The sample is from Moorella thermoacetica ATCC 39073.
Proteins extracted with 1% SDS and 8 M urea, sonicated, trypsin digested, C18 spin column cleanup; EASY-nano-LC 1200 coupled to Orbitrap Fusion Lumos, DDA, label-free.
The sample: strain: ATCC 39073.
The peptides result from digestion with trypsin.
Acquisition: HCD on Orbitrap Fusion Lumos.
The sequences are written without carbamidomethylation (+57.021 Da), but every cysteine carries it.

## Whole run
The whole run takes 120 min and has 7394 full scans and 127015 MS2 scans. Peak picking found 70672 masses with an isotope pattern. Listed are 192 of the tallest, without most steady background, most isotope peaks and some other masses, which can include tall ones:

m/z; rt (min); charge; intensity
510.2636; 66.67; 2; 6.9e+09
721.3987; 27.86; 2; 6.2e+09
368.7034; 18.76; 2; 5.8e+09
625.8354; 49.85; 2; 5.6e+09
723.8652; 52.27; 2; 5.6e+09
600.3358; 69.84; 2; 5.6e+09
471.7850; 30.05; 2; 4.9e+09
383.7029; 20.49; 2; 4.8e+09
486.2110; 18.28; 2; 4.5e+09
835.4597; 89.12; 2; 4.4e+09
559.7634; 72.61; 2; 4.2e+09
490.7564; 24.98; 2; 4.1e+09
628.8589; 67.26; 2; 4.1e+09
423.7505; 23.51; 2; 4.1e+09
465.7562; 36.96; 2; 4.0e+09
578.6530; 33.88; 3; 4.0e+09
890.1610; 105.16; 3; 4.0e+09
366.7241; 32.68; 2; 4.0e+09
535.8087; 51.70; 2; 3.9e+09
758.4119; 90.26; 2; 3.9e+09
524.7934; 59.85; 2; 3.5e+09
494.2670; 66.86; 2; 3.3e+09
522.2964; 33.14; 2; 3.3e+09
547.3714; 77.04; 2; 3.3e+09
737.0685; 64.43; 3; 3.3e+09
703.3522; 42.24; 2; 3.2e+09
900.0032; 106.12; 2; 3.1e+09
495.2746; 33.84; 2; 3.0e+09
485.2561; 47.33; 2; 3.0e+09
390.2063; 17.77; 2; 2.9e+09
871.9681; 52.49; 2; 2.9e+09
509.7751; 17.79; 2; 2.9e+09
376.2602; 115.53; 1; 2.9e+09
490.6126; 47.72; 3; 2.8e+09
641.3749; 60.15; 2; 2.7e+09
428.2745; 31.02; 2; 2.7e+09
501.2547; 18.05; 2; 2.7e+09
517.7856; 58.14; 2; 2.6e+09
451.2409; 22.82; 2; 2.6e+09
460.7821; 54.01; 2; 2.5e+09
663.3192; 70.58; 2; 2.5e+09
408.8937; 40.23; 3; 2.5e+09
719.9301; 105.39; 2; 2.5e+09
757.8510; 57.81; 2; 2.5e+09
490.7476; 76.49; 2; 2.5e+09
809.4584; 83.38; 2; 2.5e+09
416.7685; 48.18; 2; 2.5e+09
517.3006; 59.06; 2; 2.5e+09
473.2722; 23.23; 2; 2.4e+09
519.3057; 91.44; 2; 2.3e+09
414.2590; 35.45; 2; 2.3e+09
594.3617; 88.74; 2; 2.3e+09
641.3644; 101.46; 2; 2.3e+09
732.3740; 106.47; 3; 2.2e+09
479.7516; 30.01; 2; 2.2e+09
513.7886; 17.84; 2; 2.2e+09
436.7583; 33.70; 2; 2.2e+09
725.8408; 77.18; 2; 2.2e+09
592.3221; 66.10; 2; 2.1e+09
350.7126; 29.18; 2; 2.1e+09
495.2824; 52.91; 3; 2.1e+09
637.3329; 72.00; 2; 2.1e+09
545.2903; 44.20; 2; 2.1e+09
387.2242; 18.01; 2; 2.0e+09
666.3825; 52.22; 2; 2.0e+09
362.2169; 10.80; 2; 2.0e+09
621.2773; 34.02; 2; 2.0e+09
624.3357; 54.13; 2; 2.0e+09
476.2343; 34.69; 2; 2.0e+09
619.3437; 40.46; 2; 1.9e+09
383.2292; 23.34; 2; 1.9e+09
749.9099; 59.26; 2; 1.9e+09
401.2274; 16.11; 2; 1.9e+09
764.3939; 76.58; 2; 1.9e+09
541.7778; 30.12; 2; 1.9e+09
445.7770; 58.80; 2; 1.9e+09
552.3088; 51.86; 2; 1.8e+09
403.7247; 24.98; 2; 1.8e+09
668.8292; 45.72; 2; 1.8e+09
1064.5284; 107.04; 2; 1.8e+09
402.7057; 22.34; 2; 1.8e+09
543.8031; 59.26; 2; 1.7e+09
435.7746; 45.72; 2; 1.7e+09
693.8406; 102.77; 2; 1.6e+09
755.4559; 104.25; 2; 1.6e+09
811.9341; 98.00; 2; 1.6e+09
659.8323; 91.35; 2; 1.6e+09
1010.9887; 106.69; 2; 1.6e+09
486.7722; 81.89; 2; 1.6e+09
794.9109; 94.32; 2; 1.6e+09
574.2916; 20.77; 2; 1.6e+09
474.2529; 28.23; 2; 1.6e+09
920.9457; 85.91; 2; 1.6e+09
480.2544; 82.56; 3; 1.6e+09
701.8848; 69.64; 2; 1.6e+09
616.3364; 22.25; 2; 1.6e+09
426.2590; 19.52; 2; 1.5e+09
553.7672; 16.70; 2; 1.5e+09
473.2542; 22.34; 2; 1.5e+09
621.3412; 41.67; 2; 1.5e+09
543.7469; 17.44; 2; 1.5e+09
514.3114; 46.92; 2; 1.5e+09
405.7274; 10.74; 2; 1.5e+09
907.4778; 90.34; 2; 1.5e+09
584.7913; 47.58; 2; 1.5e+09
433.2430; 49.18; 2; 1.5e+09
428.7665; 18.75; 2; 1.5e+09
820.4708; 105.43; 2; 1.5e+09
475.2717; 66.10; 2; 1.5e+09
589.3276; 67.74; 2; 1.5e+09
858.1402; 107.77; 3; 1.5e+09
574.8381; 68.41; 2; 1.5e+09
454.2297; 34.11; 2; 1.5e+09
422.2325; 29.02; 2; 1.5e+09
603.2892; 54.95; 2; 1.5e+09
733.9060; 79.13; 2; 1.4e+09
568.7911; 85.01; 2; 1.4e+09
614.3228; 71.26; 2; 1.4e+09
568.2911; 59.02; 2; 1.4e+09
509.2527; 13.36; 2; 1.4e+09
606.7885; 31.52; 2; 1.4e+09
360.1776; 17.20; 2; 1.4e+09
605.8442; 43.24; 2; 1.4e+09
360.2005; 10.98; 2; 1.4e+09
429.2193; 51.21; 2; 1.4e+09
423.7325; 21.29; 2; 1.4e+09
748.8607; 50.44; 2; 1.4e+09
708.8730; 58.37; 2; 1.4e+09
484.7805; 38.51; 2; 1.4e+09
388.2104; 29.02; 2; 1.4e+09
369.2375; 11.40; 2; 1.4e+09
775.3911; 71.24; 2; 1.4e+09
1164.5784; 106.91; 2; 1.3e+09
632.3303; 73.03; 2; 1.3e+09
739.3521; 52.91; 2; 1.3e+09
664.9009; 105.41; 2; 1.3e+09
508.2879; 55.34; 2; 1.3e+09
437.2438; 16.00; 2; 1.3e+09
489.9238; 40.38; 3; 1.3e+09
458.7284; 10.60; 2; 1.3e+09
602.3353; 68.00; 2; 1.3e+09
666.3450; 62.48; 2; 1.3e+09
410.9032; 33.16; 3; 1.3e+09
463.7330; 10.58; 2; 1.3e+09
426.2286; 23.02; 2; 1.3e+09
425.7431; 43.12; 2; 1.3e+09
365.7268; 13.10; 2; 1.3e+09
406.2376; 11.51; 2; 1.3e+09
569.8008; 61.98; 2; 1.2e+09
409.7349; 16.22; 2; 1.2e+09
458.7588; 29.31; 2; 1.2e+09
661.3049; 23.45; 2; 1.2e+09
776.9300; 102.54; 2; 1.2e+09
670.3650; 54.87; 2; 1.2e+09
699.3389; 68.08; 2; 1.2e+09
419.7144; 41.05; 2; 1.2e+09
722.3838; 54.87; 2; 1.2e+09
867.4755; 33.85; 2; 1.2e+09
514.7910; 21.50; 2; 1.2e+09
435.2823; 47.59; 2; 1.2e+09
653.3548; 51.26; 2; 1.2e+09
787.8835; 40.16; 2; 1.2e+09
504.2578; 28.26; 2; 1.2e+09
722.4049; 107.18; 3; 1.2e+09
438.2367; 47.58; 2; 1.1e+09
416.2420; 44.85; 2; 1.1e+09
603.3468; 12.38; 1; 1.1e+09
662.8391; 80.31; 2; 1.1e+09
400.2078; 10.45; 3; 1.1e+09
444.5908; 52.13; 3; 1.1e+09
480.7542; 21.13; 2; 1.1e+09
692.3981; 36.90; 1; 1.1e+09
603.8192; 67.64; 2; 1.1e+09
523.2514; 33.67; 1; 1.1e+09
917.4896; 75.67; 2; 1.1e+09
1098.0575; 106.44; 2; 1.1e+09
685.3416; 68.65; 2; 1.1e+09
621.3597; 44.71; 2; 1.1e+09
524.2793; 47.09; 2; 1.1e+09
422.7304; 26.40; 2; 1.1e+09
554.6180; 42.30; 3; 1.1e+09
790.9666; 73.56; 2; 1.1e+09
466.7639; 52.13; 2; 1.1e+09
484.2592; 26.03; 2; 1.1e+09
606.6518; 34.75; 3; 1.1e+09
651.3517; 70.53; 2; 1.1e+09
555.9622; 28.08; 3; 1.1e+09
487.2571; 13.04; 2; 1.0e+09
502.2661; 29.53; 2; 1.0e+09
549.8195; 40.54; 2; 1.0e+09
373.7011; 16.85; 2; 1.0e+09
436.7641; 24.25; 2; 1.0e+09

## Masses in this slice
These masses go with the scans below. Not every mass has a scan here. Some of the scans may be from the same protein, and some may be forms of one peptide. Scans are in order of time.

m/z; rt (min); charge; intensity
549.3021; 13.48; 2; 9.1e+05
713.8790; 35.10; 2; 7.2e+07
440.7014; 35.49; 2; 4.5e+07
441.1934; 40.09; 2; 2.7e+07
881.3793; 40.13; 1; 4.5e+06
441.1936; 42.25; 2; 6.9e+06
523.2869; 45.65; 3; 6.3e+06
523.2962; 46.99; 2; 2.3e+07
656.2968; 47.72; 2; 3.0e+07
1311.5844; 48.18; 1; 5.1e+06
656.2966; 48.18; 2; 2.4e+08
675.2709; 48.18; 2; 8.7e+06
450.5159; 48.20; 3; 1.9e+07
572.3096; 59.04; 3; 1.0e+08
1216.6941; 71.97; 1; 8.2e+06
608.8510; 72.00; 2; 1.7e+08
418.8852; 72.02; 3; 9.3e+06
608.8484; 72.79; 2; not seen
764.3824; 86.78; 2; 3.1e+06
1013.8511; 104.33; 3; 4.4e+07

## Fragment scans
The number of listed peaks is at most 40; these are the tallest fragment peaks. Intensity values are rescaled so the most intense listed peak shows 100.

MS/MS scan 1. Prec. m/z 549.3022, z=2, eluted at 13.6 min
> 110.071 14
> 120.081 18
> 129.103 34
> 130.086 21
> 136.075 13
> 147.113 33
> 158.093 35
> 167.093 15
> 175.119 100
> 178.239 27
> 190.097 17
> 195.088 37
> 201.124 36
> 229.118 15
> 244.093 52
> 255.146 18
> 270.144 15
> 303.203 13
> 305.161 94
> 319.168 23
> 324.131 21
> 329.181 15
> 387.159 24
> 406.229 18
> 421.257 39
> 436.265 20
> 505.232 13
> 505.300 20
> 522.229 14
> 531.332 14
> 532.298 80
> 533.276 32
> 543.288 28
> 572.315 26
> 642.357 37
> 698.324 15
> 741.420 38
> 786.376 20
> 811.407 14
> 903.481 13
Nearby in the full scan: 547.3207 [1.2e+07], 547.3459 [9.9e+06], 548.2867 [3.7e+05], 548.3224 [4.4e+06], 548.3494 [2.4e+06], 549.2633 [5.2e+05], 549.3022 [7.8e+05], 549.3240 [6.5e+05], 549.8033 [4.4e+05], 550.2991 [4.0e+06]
Proposed sequence: GADIVVHSATK
How sure: 70%
Other contenders: GADLVVHSATK (confidence 25%)
The I/L forms fit the peaks equally well.
Identified fragments for the first candidate: b3 (244.093) | y7 (741.420) | y6 (642.357) | y1-H2O (129.103) | y1 (147.113) | y5 (543.288) | y1-NH3 (130.086) | y4 (406.229) | imm(H) (110.071)

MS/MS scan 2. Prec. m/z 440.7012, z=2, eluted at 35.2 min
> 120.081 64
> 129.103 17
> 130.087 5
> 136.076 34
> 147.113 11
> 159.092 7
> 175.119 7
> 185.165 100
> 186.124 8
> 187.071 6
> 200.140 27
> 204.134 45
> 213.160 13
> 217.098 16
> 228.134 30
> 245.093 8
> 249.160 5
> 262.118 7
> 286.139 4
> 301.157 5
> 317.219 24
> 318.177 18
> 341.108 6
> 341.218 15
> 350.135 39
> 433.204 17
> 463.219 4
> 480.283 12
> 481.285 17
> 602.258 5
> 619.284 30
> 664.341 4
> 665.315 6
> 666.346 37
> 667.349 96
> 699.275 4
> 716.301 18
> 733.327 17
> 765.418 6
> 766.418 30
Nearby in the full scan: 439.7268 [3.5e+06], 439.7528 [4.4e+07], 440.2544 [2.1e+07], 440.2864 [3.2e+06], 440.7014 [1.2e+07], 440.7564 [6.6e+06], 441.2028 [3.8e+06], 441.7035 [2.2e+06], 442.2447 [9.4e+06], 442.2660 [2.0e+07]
Proposed sequence: FNWDNGK
How sure: 99%
Identified fragments: imm(F) (120.081) | y2 (204.134) | y5 (619.284) | y6-NH3 (716.301) | y3 (318.177) | y6 (733.327) | y4 (433.204) | y1-H2O (129.103) | y1 (147.113) | y2-H2O (186.124) | b2-NH3 (245.093) | b2 (262.118) | imm(W) (159.092) | y5-NH3 (602.258) | y1-NH3 (130.087)

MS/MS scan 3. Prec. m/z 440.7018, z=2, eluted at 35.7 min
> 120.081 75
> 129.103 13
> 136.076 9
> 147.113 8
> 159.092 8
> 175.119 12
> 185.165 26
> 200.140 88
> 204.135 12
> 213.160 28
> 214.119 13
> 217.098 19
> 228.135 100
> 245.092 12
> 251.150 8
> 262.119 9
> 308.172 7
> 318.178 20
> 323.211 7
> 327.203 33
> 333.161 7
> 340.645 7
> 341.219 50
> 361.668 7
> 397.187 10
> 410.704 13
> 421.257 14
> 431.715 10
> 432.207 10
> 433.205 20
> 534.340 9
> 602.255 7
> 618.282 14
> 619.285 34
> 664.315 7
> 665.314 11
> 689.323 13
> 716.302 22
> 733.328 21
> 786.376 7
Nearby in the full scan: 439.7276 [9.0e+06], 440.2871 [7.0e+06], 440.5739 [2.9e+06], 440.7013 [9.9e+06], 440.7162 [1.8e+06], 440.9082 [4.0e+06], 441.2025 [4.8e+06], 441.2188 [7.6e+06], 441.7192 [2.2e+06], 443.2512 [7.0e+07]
The same precursor as scan 2 and at about the same time. Recurring here: scan 2's b2, y1, y2, y3, y4, y5 and y6.
Proposed sequence: FNWDNGK
How sure: 99%
Identified fragments: imm(F) (120.081) | y5 (619.285) | y6-NH3 (716.302) | y6 (733.328) | y3 (318.178) | y4 (433.205) | y1-H2O (129.103) | b2-NH3 (245.092) | y2 (204.135) | b2 (262.119) | y1 (147.113) | imm(W) (159.092) | y5-NH3 (602.255)
Another precursor seems to contribute: HLGLIPAAENER, 3+, precursor 440.57. Ions: y1 (175.119) | b2 (251.150) | b3 (308.172) | b4 (421.257) | b5 (534.340) | y5 (618.282) | y6 (689.323) | y7 (786.376)

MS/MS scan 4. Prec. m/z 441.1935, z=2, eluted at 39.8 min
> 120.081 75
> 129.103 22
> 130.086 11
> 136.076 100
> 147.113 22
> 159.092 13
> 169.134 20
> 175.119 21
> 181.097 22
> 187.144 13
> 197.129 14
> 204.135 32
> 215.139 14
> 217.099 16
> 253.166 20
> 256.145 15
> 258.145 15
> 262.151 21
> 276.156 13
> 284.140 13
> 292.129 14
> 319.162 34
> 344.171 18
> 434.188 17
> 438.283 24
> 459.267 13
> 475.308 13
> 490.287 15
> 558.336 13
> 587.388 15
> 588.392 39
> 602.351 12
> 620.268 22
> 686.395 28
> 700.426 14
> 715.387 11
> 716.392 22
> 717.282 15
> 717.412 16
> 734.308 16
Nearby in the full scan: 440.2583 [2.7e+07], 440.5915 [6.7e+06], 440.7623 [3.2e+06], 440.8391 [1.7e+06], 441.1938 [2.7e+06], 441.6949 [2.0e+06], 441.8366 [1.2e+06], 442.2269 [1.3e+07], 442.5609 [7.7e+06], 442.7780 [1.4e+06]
Against scan 3, the neutral mass is about 0.98 Da heavier. Shared peaks include that scan's y1 and y2. Shifted by that mass: scan 3's y3 to 319.162, y4 to 434.188, y5 to 620.268, y6 to 734.308.
Proposed sequence: FNWDN[+0.9840]GK
How sure: 99%
Identified fragments: imm(F) (120.081) | y3 (319.162) | y2 (204.135) | y1-H2O (129.103) | y5 (620.268) | y1 (147.113) | y4 (434.188) | y6 (734.308) | y6-NH3 (717.282) | imm(W) (159.092) | y1-NH3 (130.086)

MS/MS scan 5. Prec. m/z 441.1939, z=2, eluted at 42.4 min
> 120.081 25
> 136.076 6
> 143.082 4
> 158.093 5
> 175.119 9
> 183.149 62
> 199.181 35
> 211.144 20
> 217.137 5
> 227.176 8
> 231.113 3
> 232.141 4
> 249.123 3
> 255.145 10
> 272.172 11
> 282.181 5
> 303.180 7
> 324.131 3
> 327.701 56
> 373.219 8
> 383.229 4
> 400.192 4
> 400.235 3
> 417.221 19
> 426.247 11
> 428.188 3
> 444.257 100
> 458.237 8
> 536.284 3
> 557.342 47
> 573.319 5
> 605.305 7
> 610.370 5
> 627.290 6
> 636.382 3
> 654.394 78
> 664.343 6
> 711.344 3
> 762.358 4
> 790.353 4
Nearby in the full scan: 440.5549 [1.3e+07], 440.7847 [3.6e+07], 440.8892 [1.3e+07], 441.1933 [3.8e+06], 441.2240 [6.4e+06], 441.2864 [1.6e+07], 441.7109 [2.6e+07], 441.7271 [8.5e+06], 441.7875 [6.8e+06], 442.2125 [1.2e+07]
Proposed sequence: not identified

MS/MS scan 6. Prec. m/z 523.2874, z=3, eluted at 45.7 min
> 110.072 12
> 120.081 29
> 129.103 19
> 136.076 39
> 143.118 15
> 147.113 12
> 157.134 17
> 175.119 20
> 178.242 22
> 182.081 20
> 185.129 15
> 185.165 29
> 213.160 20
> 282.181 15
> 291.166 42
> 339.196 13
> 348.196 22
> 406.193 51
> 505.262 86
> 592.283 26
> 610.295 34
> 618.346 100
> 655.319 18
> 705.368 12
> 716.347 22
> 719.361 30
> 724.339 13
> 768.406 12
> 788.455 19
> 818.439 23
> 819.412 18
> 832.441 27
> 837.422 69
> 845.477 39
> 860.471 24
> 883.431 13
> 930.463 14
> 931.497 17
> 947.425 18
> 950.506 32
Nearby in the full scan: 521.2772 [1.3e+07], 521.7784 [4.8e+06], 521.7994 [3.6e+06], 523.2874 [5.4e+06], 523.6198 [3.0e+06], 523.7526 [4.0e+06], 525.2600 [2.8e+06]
Proposed sequence: IGGHGTSIGGIIVDSGK
How sure: 99%
Identified fragments: y6 (618.346) | y5 (505.262) | b10 (837.422) | y4 (406.193) | y3 (291.166) | y9 (845.477) | b7 (610.295) | b11 (950.506) | int(IV-CO) (185.165) | b7-H2O (592.283) | int(IV) (213.160) | y1-H2O (129.103) | y8 (788.455) | b10-H2O (819.412) | a2 (143.118) | imm(H) (110.072) | b8-H2O (705.368) | y1 (147.113)

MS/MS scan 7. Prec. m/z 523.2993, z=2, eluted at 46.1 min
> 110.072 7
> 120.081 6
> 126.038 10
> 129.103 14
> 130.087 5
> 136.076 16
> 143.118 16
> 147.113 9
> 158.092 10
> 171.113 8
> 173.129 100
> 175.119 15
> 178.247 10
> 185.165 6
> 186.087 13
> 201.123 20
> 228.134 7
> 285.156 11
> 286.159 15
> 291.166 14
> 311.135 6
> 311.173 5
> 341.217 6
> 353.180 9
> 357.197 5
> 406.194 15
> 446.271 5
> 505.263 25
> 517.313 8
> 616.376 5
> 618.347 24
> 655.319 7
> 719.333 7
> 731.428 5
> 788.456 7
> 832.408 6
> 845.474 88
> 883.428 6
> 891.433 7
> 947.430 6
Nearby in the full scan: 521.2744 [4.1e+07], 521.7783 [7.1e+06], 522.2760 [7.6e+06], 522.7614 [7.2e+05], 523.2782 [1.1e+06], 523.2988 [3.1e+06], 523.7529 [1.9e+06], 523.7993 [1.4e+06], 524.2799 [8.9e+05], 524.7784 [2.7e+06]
Relative to scan 6, this peptide measures about 522.26 Da lighter. The peaks in common include scan 6's y1, y3, y4, y5, y6, y8 and y9.
Proposed sequence: SIGGIIVDSGK
How sure: 99%
Identified fragments: a2 (173.129) | y9 (845.474) | y5 (505.263) | y6 (618.347) | b2 (201.123) | int(IG-CO) (143.118) | y4 (406.194) | y3 (291.166) | y1-H2O (129.103) | y1 (147.113) | int(IG) (171.113) | y8 (788.456) | int(IGG) (228.134) | int(IGGI) (341.217) | y1-NH3 (130.087) | y7 (731.428)

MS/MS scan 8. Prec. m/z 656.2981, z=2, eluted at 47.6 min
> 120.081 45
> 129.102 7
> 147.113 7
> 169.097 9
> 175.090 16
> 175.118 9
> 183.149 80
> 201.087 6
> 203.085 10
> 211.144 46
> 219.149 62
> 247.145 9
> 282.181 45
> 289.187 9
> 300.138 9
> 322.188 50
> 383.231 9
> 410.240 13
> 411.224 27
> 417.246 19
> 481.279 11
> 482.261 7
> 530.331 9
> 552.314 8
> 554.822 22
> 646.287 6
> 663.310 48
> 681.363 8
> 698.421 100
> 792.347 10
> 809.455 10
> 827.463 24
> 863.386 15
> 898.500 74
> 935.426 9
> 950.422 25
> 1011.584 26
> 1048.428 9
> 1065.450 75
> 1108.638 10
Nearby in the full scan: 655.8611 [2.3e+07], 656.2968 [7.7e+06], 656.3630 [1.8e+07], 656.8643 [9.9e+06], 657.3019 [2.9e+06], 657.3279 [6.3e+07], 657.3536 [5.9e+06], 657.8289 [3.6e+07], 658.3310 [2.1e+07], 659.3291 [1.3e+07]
Proposed sequence: FVDSAEPEDFR
How sure: 99%
Identified fragments: y9 (1065.450) | a2 (219.149) | y2 (322.188) | y5 (663.310) | imm(F) (120.081) | y8 (950.422) | y7 (863.386) | y6 (792.347) | y1 (175.118) | y9-NH3 (1048.428) | b2 (247.145) | y5-NH3 (646.287)
Another precursor seems to contribute: MAPLAEPAIQAAK, 2+, precursor 655.86. Ions: y1 (147.113) | b2 (203.085) | y3 (289.187) | b3 (300.138) | y4 (417.246) | y5 (530.331) | y7 (698.421) | y8 (827.463) | y9 (898.500) | y10 (1011.584) | y11 (1108.638)

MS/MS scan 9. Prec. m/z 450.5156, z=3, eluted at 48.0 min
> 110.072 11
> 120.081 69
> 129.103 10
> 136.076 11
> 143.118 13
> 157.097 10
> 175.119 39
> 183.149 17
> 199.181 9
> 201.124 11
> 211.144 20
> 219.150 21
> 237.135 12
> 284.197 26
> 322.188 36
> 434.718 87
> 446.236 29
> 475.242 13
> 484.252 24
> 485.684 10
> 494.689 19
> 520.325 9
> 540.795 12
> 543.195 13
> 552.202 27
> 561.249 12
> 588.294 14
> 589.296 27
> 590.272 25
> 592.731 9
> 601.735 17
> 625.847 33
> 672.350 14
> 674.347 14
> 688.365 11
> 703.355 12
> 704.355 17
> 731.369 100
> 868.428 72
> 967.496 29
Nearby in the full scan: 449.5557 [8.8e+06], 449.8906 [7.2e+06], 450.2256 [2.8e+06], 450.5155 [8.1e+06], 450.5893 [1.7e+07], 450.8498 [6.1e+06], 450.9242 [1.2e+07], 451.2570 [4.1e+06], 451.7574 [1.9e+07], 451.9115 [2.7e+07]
Proposed sequence: FVDSAEPEDFR with a calcium ion in place of two protons (+37.947 Da) (unlocalised)
How sure: 90%
Identified fragments: imm(F) (120.081) | y1 (175.119) | y2 (322.188) | y9²⁺ (552.202) | a2 (219.150) | y8²⁺ (494.689) | y10²⁺ (601.735) | y9-H2O²⁺ (543.195) | y8-H2O²⁺ (485.684) | y10-H2O²⁺ (592.731)

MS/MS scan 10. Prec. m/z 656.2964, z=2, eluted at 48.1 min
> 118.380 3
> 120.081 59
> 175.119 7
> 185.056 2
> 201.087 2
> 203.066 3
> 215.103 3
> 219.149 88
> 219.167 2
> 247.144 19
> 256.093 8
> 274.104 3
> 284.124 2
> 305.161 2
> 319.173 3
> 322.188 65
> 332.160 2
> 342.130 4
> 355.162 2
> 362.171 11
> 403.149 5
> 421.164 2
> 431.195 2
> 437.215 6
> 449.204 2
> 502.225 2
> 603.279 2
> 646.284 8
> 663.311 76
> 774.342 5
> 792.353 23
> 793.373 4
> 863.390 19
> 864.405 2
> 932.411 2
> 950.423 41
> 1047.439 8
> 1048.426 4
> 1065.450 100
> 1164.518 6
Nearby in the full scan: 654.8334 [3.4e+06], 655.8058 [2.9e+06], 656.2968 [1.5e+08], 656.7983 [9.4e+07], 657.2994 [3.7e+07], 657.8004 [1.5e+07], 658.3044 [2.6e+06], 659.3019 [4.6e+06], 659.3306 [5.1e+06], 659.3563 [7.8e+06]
Same precursor as scan 8 and at about the same time. Shared peaks include that scan's b2, y1, y2, y5, y6, y7, y8 and y9.
Proposed sequence: FVDSAEPEDFR
How sure: 99%
Identified fragments: y9 (1065.450) | a2 (219.149) | y5 (663.311) | y2 (322.188) | imm(F) (120.081) | y8 (950.423) | y6 (792.353) | y7 (863.390) | b2 (247.144) | b3 (362.171) | y5-NH3 (646.284) | int(DSA-H2O) (256.093) | y9-H2O (1047.439) | y1 (175.119) | y3 (437.215) | y10 (1164.518) | y6-H2O (774.342) | int(DSAE) (403.149) | int(PED) (342.130) | y9-NH3 (1048.426) | int(DS) (203.066) | int(DSA) (274.104) | int(VD) (215.103) | int(AE) (201.087) | y5²⁺ (332.160) | b4-H2O (431.195) | b4 (449.204) | b5-H2O (502.225) | int(DS-H2O) (185.056) | y8-H2O (932.411) | y2-NH3 (305.161)

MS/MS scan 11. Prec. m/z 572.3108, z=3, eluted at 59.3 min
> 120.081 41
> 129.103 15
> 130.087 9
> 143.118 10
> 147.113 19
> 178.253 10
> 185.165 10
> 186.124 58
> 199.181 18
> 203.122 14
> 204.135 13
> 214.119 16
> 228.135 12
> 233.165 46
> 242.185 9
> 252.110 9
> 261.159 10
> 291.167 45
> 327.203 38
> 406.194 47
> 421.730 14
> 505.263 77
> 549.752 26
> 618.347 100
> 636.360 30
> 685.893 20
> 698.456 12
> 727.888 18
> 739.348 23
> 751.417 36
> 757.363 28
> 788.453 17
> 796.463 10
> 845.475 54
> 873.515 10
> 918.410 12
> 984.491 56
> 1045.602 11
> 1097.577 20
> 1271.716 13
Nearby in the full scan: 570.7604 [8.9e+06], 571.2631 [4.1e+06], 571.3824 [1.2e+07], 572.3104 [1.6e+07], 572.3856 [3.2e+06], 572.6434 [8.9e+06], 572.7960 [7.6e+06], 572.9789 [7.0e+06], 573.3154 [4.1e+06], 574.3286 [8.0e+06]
Against scan 6, the neutral mass is about 147.07 Da heavier. Shared peaks include scan 6's y1, y3, y4, y5, y6, y8 and y9. Moved by the same mass: scan 6's b7 to 757.363 (b8 here), b10 to 984.491 (b11 here), b11 to 1097.577 (b12 here).
Proposed sequence: FIGGHGTSIGGIIVDSGK
How sure: 99%
Identified fragments: y6 (618.347) | y5 (505.263) | y2-H2O (186.124) | b11 (984.491) | y9 (845.475) | y4 (406.194) | a2 (233.165) | y3 (291.167) | imm(F) (120.081) | b8 (757.363) | b8-H2O (739.348) | b12 (1097.577) | y1 (147.113) | y16²⁺ (727.888) | y8 (788.453) | y1-H2O (129.103) | y2 (204.135) | int(IGG) (228.135) | b2 (261.159) | int(GGH) (252.110) | y1-NH3 (130.087)

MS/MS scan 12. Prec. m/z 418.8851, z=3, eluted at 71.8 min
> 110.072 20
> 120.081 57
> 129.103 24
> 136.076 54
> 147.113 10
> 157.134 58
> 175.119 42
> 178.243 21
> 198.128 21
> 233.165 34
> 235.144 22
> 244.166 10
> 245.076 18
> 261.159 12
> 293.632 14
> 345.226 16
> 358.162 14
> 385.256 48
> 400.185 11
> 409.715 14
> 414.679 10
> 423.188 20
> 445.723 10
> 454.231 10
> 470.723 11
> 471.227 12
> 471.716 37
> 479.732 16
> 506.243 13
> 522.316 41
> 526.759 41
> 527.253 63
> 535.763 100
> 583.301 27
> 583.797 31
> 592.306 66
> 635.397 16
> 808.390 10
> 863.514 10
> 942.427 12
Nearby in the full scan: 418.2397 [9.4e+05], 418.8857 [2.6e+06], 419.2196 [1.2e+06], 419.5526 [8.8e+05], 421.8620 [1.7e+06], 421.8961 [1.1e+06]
Proposed sequence: ALYVEILGNPK with a calcium ion in place of two protons (+37.947 Da) (unlocalised)
How sure: 90%
Identified fragments: y9²⁺ (535.763) | y10²⁺ (592.306) | y9-NH3²⁺ (527.253) | a2 (157.134) | imm(Y) (136.076) | y9-H2O²⁺ (526.759) | y10-NH3²⁺ (583.797) | y10-H2O²⁺ (583.301) | y1-H2O (129.103) | y2 (244.166) | y8²⁺ (454.231) | y7 (808.390) | y1 (147.113) | y8-NH3²⁺ (445.723)

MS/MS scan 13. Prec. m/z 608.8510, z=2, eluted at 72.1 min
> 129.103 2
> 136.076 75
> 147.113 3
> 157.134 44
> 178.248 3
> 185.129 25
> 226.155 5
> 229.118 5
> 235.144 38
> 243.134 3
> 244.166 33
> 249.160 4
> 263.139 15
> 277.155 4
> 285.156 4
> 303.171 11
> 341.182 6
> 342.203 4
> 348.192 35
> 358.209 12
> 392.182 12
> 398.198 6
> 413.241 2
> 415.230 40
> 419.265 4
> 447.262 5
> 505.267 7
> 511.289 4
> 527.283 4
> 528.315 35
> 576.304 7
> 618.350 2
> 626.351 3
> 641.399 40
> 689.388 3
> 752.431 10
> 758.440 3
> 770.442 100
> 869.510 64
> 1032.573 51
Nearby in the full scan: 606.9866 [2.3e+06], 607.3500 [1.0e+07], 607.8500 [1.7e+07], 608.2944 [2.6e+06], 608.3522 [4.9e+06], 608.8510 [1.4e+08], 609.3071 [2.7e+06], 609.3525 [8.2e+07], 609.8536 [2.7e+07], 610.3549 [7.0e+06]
Compared with scan 12, the neutral mass is about 37.95 Da lighter. Shared peaks include that scan's y1 and y2. Moved by the same mass: that scan's y7 to 770.442.
Proposed sequence: ALYVEILGNPK
How sure: 99%
Identified fragments: y7 (770.442) | imm(Y) (136.076) | y8 (869.510) | y9 (1032.573) | a2 (157.134) | y4 (415.230) | y6 (641.399) | int(YV-CO) (235.144) | y5 (528.315) | b3 (348.192) | y2 (244.166) | b2 (185.129) | int(YV) (263.139) | int(YVE) (392.182) | y3 (358.209) | y7-H2O (752.431) | int(LYVE) (505.267) | b5 (576.304) | y3-NH3 (341.182) | y2-H2O (226.155) | int(VE) (229.118) | b4 (447.262) | int(LY-CO) (249.160) | int(VEI) (342.203) | a4 (419.265) | int(LGN) (285.156) | int(LY) (277.155) | y5-NH3 (511.289) | b6 (689.388) | y1 (147.113) | int(EI) (243.134) | y1-H2O (129.103) | int(EILG) (413.241)

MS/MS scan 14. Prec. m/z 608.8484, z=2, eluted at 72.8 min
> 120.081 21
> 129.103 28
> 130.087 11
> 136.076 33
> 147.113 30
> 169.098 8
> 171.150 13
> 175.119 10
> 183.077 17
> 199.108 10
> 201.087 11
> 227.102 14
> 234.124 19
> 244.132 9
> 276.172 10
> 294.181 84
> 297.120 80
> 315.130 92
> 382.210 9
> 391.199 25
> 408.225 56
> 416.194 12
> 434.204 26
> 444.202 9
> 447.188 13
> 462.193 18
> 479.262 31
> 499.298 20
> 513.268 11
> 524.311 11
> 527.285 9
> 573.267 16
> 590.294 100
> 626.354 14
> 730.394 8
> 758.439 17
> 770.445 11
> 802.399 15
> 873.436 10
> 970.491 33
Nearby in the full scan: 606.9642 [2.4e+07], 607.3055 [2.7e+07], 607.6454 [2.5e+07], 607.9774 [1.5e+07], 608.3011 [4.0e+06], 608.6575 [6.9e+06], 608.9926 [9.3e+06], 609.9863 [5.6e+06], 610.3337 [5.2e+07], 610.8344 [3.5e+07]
Proposed sequence: ALYVEILGNPK
How sure: 60%
Identified fragments: imm(Y) (136.076) | y1 (147.113) | y1-H2O (129.103) | y7 (770.445) | y1-NH3 (130.087)

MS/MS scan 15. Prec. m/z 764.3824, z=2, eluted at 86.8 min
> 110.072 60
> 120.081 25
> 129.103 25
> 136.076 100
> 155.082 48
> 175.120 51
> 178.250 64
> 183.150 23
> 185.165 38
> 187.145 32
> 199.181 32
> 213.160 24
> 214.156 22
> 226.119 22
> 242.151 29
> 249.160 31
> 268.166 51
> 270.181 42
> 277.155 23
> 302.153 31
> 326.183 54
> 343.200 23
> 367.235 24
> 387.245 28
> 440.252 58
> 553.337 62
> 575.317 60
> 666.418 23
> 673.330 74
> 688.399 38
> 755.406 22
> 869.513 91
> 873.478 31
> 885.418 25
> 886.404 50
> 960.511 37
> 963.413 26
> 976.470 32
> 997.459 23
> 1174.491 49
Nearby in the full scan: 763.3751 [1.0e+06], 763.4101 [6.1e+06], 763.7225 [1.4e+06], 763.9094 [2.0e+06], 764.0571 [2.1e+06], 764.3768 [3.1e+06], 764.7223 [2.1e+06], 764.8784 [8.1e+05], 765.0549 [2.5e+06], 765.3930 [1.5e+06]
Proposed sequence: FPGLVEPDPSYHGL
How sure: 50%
Identified fragments: imm(Y) (136.076) | y6 (673.330) | imm(H) (110.072) | y3 (326.183) | int(PGL) (268.166) | int(GLV) (270.181) | b3 (302.153) | y8 (885.418) | imm(F) (120.081) | int(PGLV) (367.235)

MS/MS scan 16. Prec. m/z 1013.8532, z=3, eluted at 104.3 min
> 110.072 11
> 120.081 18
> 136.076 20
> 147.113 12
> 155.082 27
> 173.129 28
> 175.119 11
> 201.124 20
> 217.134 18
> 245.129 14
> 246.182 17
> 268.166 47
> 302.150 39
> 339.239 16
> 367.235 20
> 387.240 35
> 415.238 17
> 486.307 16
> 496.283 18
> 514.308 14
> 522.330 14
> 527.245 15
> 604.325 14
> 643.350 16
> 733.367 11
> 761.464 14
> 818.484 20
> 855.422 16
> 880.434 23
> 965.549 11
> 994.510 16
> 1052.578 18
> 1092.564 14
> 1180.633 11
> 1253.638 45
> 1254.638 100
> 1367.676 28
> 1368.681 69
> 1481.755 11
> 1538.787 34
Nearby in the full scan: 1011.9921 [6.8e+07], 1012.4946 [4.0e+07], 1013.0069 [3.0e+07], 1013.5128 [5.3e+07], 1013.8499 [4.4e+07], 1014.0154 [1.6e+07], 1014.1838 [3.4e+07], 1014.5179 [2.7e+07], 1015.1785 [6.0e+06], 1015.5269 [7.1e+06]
Proposed sequence: FPGLVEPDPSYHGLSYVQSFGPAAYIVK via the M+1 peak
How sure: 99%
Identified fragments: int(PGL) (268.166) | b3 (302.150) | a4 (387.240) | b16²⁺ (880.434) | int(PGLV) (367.235) | y8 (818.484) | imm(Y) (136.076) | b5-H2O (496.283) | imm(F) (120.081) | a2 (217.134) | y10 (1052.578) | y2 (246.182) | b4 (415.238) | a5 (486.307) | b6 (643.350) | b8 (855.422) | y4 (522.330) | y7 (761.464) | y20²⁺ (1092.564) | b5 (514.308) | b2 (245.129) | y1 (147.113) | y9 (965.549) | y11 (1180.633) | imm(H) (110.072)

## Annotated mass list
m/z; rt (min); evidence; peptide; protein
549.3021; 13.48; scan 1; GADIVVHSATK (I or L uncertain); O-succinylhomoserine sulfhydrylase (Q2RIW7)
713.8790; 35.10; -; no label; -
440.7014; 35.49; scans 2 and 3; FNWDNGK; O-succinylhomoserine sulfhydrylase (Q2RIW7)
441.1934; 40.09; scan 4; FNWDN[+0.9840]GK; O-succinylhomoserine sulfhydrylase (Q2RIW7)
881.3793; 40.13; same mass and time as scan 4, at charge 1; FNWDN[+0.9840]GK; O-succinylhomoserine sulfhydrylase (Q2RIW7)
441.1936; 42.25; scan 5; no label; -
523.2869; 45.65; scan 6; IGGHGTSIGGIIVDSGK; O-succinylhomoserine sulfhydrylase (Q2RIW7)
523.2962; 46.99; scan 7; SIGGIIVDSGK; O-succinylhomoserine sulfhydrylase (Q2RIW7)
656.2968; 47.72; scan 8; FVDSAEPEDFR; O-succinylhomoserine sulfhydrylase (Q2RIW7)
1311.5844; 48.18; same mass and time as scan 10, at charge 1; FVDSAEPEDFR; O-succinylhomoserine sulfhydrylase (Q2RIW7)
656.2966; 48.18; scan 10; FVDSAEPEDFR; O-succinylhomoserine sulfhydrylase (Q2RIW7)
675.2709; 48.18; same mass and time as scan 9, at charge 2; FVDSAEPEDFR and a calcium ion in place of two protons (+37.947 Da), position not fixed by the fragments; O-succinylhomoserine sulfhydrylase (Q2RIW7)
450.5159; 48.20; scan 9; FVDSAEPEDFR + a calcium ion in place of two protons (+37.947 Da) (site open); O-succinylhomoserine sulfhydrylase (Q2RIW7)
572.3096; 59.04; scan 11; FIGGHGTSIGGIIVDSGK; O-succinylhomoserine sulfhydrylase (Q2RIW7)
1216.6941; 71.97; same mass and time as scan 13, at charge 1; ALYVEILGNPK; O-succinylhomoserine sulfhydrylase (Q2RIW7)
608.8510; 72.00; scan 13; ALYVEILGNPK; O-succinylhomoserine sulfhydrylase (Q2RIW7)
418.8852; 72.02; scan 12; ALYVEILGNPK with a calcium ion in place of two protons (+37.947 Da); the site is not settled; O-succinylhomoserine sulfhydrylase (Q2RIW7)
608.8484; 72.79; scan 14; ALYVEILGNPK (uncertain); O-succinylhomoserine sulfhydrylase (Q2RIW7), if the peptide is right
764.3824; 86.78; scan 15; FPGLVEPDPSYHGL (uncertain); O-succinylhomoserine sulfhydrylase (Q2RIW7), if the peptide is right
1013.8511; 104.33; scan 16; FPGLVEPDPSYHGLSYVQSFGPAAYIVK via the M+1 peak; O-succinylhomoserine sulfhydrylase (Q2RIW7)

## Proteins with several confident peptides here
- Scans 1, 2, 3, 4, 6, 7, 8, 9, 10, 11, 12, 13 and 16: 8 peptides of O-succinylhomoserine sulfhydrylase (Moth_1309, Q2RIW7). These scans cover residues 133-143, 152-162 and 200-263 of its 428 residues. Scans 14 and 15 may belong here too.